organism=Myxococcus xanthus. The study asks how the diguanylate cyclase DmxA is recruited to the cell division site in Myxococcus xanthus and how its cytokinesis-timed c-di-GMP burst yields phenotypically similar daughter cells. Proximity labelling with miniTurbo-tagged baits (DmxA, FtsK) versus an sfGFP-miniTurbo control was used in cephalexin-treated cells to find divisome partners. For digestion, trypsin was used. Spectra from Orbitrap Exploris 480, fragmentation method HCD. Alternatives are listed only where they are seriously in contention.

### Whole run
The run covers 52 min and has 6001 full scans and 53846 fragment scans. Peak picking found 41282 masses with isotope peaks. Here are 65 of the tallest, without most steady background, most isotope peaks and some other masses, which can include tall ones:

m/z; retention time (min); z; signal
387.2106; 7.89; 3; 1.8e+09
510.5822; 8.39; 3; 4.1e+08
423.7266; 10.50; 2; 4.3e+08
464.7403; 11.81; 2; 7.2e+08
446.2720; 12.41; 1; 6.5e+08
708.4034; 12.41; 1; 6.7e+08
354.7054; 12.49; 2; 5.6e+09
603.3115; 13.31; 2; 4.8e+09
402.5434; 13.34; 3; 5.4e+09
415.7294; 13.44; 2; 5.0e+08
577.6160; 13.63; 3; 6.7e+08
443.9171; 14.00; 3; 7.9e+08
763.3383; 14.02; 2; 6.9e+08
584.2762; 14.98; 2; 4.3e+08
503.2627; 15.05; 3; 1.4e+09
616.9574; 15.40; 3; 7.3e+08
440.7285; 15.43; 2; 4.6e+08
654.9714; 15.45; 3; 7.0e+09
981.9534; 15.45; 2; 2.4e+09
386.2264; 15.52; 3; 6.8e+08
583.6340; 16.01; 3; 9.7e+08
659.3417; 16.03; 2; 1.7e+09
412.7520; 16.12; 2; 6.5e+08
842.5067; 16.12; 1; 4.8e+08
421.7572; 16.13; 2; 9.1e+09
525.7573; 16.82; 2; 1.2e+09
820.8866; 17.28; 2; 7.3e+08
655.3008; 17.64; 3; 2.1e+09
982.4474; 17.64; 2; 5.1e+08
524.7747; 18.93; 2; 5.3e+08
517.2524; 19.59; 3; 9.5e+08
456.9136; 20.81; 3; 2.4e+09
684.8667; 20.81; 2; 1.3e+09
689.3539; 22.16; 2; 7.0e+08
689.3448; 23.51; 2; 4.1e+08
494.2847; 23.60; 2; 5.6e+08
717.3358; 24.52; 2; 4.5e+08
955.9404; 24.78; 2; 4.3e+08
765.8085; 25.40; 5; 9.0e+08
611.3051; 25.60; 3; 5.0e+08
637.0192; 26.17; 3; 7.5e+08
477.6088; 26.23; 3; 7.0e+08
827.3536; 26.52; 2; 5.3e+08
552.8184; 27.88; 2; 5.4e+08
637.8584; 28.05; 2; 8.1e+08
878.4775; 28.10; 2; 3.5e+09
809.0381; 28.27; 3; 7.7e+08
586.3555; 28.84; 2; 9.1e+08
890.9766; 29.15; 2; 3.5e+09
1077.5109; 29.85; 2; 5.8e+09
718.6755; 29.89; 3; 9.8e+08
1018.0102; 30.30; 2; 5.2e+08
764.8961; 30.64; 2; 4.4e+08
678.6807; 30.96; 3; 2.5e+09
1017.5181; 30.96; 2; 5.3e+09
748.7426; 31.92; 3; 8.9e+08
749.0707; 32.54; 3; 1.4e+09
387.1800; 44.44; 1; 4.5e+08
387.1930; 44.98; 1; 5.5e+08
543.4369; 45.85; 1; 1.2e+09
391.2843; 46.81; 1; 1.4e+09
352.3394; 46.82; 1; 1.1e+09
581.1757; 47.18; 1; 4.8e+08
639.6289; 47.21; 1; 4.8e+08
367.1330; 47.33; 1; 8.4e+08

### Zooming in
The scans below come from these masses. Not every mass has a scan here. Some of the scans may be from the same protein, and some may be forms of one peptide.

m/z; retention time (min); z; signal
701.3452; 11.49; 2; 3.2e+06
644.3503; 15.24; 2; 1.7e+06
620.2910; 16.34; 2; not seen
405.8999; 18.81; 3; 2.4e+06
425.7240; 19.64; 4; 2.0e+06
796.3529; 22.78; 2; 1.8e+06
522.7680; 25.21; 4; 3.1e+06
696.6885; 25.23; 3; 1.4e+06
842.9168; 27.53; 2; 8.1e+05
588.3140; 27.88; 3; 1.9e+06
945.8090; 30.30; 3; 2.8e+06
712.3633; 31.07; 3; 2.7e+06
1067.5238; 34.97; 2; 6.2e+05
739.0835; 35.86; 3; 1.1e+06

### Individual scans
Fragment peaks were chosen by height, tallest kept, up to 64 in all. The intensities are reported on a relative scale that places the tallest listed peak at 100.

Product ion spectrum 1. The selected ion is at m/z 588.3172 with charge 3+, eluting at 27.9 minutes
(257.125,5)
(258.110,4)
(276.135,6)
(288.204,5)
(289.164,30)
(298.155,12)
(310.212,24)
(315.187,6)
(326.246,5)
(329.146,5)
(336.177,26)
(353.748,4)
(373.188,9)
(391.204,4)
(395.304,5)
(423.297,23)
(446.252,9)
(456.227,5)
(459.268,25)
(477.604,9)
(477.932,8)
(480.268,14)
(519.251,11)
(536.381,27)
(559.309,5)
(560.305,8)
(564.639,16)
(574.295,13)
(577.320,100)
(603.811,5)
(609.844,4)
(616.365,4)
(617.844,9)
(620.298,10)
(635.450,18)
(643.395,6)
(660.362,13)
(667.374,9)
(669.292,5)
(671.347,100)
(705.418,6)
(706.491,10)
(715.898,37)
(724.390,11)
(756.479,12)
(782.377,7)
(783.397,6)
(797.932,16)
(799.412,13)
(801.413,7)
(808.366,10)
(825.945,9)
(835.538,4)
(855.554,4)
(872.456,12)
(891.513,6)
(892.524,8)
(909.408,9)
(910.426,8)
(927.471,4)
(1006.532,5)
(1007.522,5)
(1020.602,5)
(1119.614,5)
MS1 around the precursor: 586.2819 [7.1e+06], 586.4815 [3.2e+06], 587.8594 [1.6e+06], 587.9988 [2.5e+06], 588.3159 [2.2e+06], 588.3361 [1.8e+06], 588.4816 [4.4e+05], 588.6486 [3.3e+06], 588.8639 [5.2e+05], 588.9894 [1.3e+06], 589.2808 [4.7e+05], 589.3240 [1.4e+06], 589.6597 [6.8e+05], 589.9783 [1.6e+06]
Interpreted peaks: y5++ (289.164) | b3-H2O (298.155) | int(PFQ) (373.188) | y7++ (446.252) | y4 (480.268) | y9++ (560.305) | y14+++ (564.639) | y5 (577.320) | y10++ (609.844) | y11++ (660.362) | y6 (705.418) | y12++ (724.390) | y13++ (797.932) | b8 (872.456) | y8 (1006.532) | y9 (1119.614)
Match: APFQTVLDWKPPHAR (prob. 99%)
Protein: Acetyl-coenzyme A synthetase (acsA, Q1D984)
Probably mixed in: PIVLIVAEQQPDGNLR (3+, m/z 588.00): y2 (288.204) | b3 (310.212) | b4 (423.297) | y4 (459.268) | b5 (536.381) | y5 (574.295) | b6 (635.450) | y6 (671.347) | b7 (706.491) | y7 (799.412) | y8 (927.471)

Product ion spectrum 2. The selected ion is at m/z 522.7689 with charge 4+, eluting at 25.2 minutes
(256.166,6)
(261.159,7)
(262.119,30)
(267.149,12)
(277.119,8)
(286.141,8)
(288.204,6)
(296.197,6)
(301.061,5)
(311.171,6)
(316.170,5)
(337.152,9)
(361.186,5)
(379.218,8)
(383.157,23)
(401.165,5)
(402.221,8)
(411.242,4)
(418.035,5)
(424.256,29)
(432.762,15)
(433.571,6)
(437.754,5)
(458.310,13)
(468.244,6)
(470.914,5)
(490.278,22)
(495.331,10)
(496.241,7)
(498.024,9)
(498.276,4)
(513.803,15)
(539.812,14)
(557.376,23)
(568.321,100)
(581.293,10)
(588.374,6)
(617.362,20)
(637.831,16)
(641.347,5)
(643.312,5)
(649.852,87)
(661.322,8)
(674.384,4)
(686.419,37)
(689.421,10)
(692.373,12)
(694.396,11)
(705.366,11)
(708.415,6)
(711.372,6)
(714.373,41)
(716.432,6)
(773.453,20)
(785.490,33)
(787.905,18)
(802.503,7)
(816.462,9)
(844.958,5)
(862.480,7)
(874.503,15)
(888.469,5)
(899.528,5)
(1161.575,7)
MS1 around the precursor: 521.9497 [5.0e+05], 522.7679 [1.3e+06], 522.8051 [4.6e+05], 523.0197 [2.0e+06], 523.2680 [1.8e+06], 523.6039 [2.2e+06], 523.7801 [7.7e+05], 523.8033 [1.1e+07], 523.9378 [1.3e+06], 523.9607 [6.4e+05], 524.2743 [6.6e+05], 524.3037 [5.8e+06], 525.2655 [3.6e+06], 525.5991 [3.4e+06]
Interpreted peaks: int(LF) (261.159) | int(FE) (277.119) | b3 (286.141) | y10+++ (379.218) | b4-H2O (383.157) | b4 (401.165) | y3 (411.242) | y7-NH3++ (424.256) | y7++ (432.762) | y11+++ (433.571) | y8++ (490.278) | b5-H2O (496.241) | y9++ (539.812) | y10++ (568.321) | y11-NH3++ (641.347) | b6-H2O (643.312) | y11++ (649.852) | b6 (661.322) | y12-H2O++ (705.366) | y6 (708.415) | y12++ (714.373) | y13++ (787.905)
Match: EVGDLFEYGVDRPVTVHR (prob. 99%)
Protein: DUF4139 domain-containing protein (MXAN_0657, Q1DEJ8)

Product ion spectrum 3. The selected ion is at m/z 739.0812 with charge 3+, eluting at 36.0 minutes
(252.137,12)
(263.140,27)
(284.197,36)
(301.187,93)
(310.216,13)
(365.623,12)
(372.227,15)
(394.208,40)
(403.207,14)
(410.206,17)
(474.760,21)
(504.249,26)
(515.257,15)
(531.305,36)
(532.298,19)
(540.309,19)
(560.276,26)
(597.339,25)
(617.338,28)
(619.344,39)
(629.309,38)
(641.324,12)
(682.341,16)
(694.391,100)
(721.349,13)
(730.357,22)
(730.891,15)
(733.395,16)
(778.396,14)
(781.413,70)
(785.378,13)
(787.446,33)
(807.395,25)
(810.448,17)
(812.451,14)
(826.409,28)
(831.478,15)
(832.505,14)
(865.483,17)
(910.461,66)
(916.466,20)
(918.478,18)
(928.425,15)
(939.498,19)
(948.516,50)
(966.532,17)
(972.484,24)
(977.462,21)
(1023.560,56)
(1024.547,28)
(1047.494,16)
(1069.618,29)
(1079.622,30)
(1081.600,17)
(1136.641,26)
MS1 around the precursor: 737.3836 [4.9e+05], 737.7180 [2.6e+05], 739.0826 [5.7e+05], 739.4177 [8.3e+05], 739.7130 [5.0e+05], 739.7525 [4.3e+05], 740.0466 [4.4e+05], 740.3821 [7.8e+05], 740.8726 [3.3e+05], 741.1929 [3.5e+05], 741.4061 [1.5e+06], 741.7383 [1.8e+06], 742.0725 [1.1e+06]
Interpreted peaks: int(PGP) (252.137) | b3 (284.197) | y3 (301.187) | y4 (372.227) | int(PGPAA) (394.208) | y6 (540.309) | y7 (597.339) | y8 (694.391) | precursor-NH3+++ (733.395) | y9 (781.413) | b9 (865.483) | y10 (910.461) | b10-H2O (948.516) | b10 (966.532) | y11 (1023.560) | b11 (1079.622) | y12 (1136.641)
Match: VALVNDGPVTLLLESPGPAAPKG (prob. 99%)
Protein: D-aminoacyl-tRNA deacylase (dtd, Q1DDE5)

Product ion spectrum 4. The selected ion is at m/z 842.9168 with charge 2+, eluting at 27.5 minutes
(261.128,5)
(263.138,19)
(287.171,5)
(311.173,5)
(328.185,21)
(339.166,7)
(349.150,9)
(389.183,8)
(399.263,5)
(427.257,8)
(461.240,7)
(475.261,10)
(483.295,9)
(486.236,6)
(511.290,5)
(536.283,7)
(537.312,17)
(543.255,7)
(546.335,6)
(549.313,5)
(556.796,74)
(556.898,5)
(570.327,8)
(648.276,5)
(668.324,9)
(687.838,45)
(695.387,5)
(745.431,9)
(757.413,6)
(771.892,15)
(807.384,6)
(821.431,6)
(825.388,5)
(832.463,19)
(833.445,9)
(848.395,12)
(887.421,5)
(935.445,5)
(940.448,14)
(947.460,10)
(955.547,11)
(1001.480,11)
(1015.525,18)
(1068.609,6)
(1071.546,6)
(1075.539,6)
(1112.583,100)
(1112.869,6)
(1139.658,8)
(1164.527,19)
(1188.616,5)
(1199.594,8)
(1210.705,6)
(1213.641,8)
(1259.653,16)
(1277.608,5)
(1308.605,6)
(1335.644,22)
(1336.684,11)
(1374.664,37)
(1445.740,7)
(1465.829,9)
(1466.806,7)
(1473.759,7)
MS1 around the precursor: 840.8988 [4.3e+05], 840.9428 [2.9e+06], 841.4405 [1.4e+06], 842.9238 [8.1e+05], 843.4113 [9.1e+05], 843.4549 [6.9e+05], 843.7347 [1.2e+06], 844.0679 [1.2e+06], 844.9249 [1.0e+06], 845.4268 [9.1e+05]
Interpreted peaks: b4 (311.173) | y11++ (687.838) | y13++ (771.892) | y7 (887.421) | y8 (1001.480) | y9 (1164.527) | y10 (1277.608) | y11 (1374.664)
Match: AAPAPLYNSFTDVYR (prob. 90%)
Protein: Kynureninase (kynU, Q1DDU5)
Probably mixed in: VLDVFPPYQQPQVR (2+, m/z 843.45): b3 (328.185) | b4 (427.257) | y8 (1015.525) | y9 (1112.583) | y10 (1259.653)

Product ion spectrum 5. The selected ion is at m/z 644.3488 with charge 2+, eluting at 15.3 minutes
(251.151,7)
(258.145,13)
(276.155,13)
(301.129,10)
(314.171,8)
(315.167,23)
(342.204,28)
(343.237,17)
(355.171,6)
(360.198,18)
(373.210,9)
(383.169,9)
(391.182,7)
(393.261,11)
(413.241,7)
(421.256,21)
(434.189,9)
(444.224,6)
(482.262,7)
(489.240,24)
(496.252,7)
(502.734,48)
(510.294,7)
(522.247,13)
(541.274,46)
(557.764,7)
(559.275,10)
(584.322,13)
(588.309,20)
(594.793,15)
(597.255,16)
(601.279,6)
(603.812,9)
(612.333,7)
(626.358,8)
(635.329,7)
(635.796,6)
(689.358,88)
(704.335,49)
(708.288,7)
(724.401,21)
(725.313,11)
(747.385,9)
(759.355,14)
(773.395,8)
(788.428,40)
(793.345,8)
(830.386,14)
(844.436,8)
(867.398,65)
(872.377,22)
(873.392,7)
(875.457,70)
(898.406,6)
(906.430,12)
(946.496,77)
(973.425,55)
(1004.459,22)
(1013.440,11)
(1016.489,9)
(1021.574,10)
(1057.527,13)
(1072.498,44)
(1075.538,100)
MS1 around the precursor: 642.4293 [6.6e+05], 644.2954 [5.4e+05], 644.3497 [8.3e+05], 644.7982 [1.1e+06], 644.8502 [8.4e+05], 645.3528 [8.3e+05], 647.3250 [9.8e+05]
Interpreted peaks: int(ASV) (258.145) | int(LEA) (314.171) | b3 (342.204) | y3 (360.198) | b4 (413.241) | b5-H2O (482.262) | y4 (489.240) | y5 (588.309) | y6 (689.358) | y7 (788.428) | y8 (875.457) | y9 (946.496) | y10-H2O (1057.527) | y10 (1075.538)
Match: VLEASVTVEGQR (prob. 99%)
Protein: D-aminoacyl-tRNA deacylase (dtd, Q1DDE5)

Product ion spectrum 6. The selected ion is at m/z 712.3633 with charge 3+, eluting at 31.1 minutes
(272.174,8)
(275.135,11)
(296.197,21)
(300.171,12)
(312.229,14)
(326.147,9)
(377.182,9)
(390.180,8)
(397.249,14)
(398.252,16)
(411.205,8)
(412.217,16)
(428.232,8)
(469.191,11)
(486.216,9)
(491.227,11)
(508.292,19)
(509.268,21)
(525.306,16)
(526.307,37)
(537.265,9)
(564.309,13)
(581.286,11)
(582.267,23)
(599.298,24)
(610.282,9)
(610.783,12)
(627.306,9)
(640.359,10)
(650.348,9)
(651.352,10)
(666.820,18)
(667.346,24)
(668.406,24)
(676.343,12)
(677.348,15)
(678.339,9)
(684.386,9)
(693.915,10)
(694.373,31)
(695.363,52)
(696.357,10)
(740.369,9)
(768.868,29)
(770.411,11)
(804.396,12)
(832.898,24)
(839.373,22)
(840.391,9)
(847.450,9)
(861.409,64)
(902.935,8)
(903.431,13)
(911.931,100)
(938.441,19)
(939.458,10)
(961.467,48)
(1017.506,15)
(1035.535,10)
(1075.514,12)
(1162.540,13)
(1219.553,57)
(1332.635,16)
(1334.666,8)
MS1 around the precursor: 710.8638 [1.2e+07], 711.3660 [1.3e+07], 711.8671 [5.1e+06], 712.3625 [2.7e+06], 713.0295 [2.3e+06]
Interpreted peaks: nothing assigned
Match: no reliable match

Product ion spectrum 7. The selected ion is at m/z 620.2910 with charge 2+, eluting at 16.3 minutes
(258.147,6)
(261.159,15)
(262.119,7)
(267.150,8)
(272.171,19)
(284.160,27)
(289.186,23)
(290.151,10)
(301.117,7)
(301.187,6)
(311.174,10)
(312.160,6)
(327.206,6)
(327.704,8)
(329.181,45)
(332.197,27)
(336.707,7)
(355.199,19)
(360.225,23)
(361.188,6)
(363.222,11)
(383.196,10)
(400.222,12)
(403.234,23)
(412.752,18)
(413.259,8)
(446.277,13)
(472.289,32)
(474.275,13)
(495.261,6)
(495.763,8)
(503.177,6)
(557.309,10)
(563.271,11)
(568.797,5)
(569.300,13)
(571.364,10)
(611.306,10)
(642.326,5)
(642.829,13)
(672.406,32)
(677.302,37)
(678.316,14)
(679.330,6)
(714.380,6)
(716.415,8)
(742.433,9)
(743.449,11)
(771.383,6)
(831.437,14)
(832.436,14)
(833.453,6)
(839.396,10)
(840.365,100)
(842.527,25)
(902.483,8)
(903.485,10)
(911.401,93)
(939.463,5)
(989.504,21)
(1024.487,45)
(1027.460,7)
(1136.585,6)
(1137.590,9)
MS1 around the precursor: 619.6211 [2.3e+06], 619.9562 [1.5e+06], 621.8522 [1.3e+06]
Interpreted peaks: a3 (301.187) | b3-H2O (311.174) | b3 (329.181) | b4-NH3 (383.196) | b4 (400.222) | y3 (403.234) | y5 (677.302) | y6 (840.365) | y7 (911.401) | y8 (1024.487)
Match: TNLAYNC[Carbamidomethyl]LDR (prob. 99%)
Protein: Acetyl-coenzyme A synthetase (acsA, Q1D984)

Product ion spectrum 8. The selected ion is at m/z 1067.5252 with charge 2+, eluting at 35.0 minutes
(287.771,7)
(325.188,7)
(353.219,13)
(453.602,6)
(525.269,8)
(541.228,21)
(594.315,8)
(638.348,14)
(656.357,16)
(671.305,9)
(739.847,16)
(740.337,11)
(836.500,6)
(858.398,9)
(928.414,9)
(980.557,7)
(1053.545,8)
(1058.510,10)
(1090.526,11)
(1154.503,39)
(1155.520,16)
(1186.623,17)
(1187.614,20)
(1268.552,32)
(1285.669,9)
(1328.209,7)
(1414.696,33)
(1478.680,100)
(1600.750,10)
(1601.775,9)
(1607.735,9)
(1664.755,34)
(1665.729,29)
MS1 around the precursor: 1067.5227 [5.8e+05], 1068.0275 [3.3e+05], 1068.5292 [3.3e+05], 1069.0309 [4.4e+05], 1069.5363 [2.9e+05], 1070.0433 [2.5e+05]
Interpreted peaks: int(PIN) (325.188) | b4-H2O (353.219) | b7-H2O (638.348) | b7 (656.357) | y4 (671.305) | y11++ (739.847) | y6 (928.414) | b10 (980.557) | precursor-H2O++ (1058.510) | y8 (1154.503) | y9 (1268.552) | y11-CH4SO (1414.696) | y11 (1478.680) | y13-CH4SO (1600.750) | y12 (1607.735) | y13 (1664.755)
Match: LLGSVGEPINPEAWM[Oxidation]WYR (prob. 90%)
Protein: Acetyl-coenzyme A synthetase (acsA, Q1D984)

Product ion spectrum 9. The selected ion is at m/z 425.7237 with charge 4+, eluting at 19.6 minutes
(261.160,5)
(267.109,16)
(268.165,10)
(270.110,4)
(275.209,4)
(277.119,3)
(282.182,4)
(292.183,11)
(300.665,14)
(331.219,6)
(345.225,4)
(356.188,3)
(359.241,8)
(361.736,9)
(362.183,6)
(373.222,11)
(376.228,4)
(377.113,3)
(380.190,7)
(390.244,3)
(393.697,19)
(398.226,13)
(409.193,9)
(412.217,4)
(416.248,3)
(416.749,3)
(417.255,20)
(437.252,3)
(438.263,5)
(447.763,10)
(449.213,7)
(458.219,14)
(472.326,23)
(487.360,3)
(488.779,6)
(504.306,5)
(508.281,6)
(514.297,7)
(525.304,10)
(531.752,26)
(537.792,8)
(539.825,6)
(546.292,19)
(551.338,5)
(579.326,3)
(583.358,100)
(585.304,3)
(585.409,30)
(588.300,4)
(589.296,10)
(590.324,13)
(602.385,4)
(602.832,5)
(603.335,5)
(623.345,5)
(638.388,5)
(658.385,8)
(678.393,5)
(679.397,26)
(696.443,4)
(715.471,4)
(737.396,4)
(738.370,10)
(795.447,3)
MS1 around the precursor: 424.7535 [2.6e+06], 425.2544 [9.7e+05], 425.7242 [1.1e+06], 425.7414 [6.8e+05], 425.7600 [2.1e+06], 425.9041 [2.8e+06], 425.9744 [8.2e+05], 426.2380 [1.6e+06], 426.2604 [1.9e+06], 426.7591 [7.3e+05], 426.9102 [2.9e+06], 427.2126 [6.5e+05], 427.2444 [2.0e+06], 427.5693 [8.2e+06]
Interpreted peaks: y5++ (300.665) | y2 (331.219) | y7++ (393.697) | b4 (412.217) | y8-H2O++ (449.213) | y8++ (458.219) | b5-NH3 (508.281) | b5 (525.304) | y9++ (531.752) | y10++ (588.300) | b6 (638.388)
Match: DKPAILFEGEPGDRR (prob. 99%)
Protein: Acetyl-coenzyme A synthetase (acsA, Q1D984)
Probably mixed in: GPIPLPTR (2+, m/z 425.76): b3 (268.165) | y3 (373.222) | y5 (583.358) | y6 (696.443)

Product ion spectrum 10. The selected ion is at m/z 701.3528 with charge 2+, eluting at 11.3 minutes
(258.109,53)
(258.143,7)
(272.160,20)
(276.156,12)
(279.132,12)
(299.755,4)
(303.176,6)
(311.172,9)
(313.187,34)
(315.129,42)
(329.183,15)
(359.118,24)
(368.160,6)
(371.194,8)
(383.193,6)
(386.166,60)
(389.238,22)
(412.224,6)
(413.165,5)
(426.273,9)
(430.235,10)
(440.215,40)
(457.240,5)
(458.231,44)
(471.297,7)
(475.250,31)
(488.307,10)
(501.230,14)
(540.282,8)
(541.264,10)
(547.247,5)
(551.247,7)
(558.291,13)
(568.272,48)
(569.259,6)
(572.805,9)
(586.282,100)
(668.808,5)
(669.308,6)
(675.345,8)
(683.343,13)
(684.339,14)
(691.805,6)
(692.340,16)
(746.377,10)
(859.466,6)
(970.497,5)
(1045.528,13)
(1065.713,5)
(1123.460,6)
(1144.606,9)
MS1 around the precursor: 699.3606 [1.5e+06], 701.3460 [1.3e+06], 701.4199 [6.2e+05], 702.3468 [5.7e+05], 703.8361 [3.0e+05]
Interpreted peaks: b2 (258.109) | y2 (303.176) | a3 (329.183) | int(DALA) (371.194) | y7++ (430.235) | y8-NH3++ (457.240) | int(KDEQ) (501.230) | b10-H2O++ (541.264) | y4 (547.247) | y10++ (572.805) | y5 (675.345) | precursor-H2O++ (692.340) | y6 (746.377) | y7 (859.466) | b9 (970.497) | y9 (1045.528) | y10 (1144.606)
Match: EQVDALAKDEQR (prob. 99%)
Protein: DUF4139 domain-containing protein (MXAN_0657, Q1DEJ8)

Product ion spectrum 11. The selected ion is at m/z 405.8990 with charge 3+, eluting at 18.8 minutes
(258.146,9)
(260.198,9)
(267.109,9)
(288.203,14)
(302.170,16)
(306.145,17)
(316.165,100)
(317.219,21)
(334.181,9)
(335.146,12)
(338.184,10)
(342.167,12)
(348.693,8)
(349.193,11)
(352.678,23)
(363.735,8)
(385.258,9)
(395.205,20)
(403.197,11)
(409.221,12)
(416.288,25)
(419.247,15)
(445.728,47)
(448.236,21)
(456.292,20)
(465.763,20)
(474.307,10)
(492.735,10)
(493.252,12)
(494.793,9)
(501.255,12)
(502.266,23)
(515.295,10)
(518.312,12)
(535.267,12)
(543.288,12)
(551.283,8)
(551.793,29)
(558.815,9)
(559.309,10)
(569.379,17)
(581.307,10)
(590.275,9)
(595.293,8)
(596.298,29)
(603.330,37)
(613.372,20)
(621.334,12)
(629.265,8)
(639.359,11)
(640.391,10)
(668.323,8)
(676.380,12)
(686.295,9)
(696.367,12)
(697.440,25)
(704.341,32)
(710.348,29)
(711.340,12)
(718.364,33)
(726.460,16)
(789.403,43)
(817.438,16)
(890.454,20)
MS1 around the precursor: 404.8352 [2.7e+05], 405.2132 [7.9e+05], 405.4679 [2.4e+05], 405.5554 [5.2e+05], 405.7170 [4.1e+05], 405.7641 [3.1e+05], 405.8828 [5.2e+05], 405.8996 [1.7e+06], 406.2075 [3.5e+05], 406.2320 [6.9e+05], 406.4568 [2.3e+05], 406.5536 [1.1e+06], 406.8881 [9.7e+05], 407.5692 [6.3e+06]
Interpreted peaks: y5++ (302.170) | y7++ (395.205) | y8++ (445.728) | y9++ (502.266) | y10++ (558.815) | y5 (603.330) | y6 (718.364) | y7 (789.403) | y8 (890.454)
Match: VLLTADGGWRK (prob. 99%)
Protein: Acetyl-coenzyme A synthetase (acsA, Q1D984)

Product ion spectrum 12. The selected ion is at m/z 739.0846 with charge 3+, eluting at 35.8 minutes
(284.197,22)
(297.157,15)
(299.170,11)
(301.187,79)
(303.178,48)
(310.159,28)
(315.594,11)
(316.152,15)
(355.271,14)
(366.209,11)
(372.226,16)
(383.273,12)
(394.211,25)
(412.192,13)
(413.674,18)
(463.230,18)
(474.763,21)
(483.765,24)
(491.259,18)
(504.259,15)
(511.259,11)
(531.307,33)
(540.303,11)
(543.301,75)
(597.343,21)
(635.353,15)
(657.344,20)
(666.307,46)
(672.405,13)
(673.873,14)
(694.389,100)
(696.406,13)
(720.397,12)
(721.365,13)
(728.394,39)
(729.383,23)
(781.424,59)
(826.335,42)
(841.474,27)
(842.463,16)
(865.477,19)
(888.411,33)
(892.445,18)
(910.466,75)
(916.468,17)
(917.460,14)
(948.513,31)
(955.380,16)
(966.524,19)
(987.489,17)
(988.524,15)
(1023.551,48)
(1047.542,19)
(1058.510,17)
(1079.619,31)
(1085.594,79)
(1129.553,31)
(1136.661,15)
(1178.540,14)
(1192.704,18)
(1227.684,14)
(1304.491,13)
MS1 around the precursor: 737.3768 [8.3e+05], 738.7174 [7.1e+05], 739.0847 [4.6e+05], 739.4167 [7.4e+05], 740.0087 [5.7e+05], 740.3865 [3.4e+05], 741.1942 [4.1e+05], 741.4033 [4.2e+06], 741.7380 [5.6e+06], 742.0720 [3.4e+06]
The same precursor as scan 3 and at about the same time. Shared peaks include scan 3's b11, y3, y4, y7, y8, y9, y10 and y11.
Interpreted peaks: b3 (284.197) | int(GPAA) (297.157) | y7++ (299.170) | y3 (301.187) | y4 (372.226) | int(PGPAA) (394.211) | y7 (597.343) | y8 (694.389) | y9 (781.424) | b9 (865.477) | y10-H2O (892.445) | y10 (910.466) | b10-H2O (948.513) | b10 (966.524) | y11 (1023.551) | b11 (1079.619) | b12 (1192.704)
Match: VALVNDGPVTLLLESPGPAAPKG (prob. 99%)
Protein: D-aminoacyl-tRNA deacylase (dtd, Q1DDE5)

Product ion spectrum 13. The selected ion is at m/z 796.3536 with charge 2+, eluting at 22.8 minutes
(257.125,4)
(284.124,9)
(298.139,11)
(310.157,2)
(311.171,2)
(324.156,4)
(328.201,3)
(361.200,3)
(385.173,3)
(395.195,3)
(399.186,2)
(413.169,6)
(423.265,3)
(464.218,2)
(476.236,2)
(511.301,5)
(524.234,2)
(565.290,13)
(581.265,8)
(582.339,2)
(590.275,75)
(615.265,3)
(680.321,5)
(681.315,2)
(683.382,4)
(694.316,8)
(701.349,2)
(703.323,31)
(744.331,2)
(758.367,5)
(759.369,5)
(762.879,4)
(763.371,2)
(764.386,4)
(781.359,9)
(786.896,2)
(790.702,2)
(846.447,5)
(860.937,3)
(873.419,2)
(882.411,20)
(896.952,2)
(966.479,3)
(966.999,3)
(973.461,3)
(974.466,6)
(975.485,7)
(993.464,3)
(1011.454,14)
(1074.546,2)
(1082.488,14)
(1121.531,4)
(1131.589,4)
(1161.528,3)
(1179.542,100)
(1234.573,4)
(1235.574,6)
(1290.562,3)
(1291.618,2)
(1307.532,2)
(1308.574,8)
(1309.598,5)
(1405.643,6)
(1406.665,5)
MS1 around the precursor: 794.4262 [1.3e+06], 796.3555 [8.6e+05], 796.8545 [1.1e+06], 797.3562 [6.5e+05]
Interpreted peaks: b3 (284.124) | int(APE) (298.139) | int(PEP) (324.156) | y2 (361.200) | a4 (385.173) | int(APEP) (395.195) | int(PAET) (399.186) | b4 (413.169) | int(PEPAE) (524.234) | y4 (565.290) | b6 (581.265) | y10++ (590.275) | int(PAETTD) (615.265) | y5 (680.321) | y12-H2O++ (694.316) | y12++ (703.323) | y6 (781.359) | y7 (882.411) | y8 (1011.454) | y9 (1082.488) | y10-H2O (1161.528) | y10 (1179.542) | y11-H2O (1290.562) | y11 (1308.574) | y12 (1405.643)
Match: DAPEPAETTDGFWR (prob. 99%)
Protein: DUF4139 domain-containing protein (MXAN_0657, Q1DEJ8)

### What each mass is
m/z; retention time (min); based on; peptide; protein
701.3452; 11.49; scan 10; EQVDALAKDEQR; DUF4139 domain-containing protein (Q1DEJ8)
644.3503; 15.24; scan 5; VLEASVTVEGQR; dtd
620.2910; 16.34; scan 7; TNLAYNC[Carbamidomethyl]LDR; acsA
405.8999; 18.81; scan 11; VLLTADGGWRK; acsA
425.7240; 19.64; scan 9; DKPAILFEGEPGDRR; acsA
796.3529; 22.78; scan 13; DAPEPAETTDGFWR; DUF4139 domain-containing protein (Q1DEJ8)
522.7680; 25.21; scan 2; EVGDLFEYGVDRPVTVHR; DUF4139 domain-containing protein (Q1DEJ8)
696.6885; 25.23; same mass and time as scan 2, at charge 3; EVGDLFEYGVDRPVTVHR; DUF4139 domain-containing protein (Q1DEJ8)
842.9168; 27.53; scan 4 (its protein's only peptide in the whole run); AAPAPLYNSFTDVYR; kynU (rests on one peptide)
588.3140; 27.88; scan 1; APFQTVLDWKPPHAR; acsA
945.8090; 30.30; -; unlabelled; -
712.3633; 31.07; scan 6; unlabelled; -
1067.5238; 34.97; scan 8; LLGSVGEPINPEAWM[Oxidation]WYR; acsA
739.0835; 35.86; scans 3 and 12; VALVNDGPVTLLLESPGPAAPKG; dtd

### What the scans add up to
- Scans 1, 7, 8, 9 and 11: 5 peptides of Acetyl-coenzyme A synthetase (acsA, Q1D984). These scans cover residues 70-84, 91-100, 107-121, 197-207 and 395-412 of its 658 residues.
- Scans 2, 10 and 13: 3 peptides of DUF4139 domain-containing protein (MXAN_0657, Q1DEJ8). These scans cover residues 357-374, 517-530 and 590-601 of its 681 residues.
- Scans 3, 5 and 12: 2 peptides of D-aminoacyl-tRNA deacylase (dtd, Q1DDE5). These scans cover residues 8-19 and 131-153 of its 153 residues.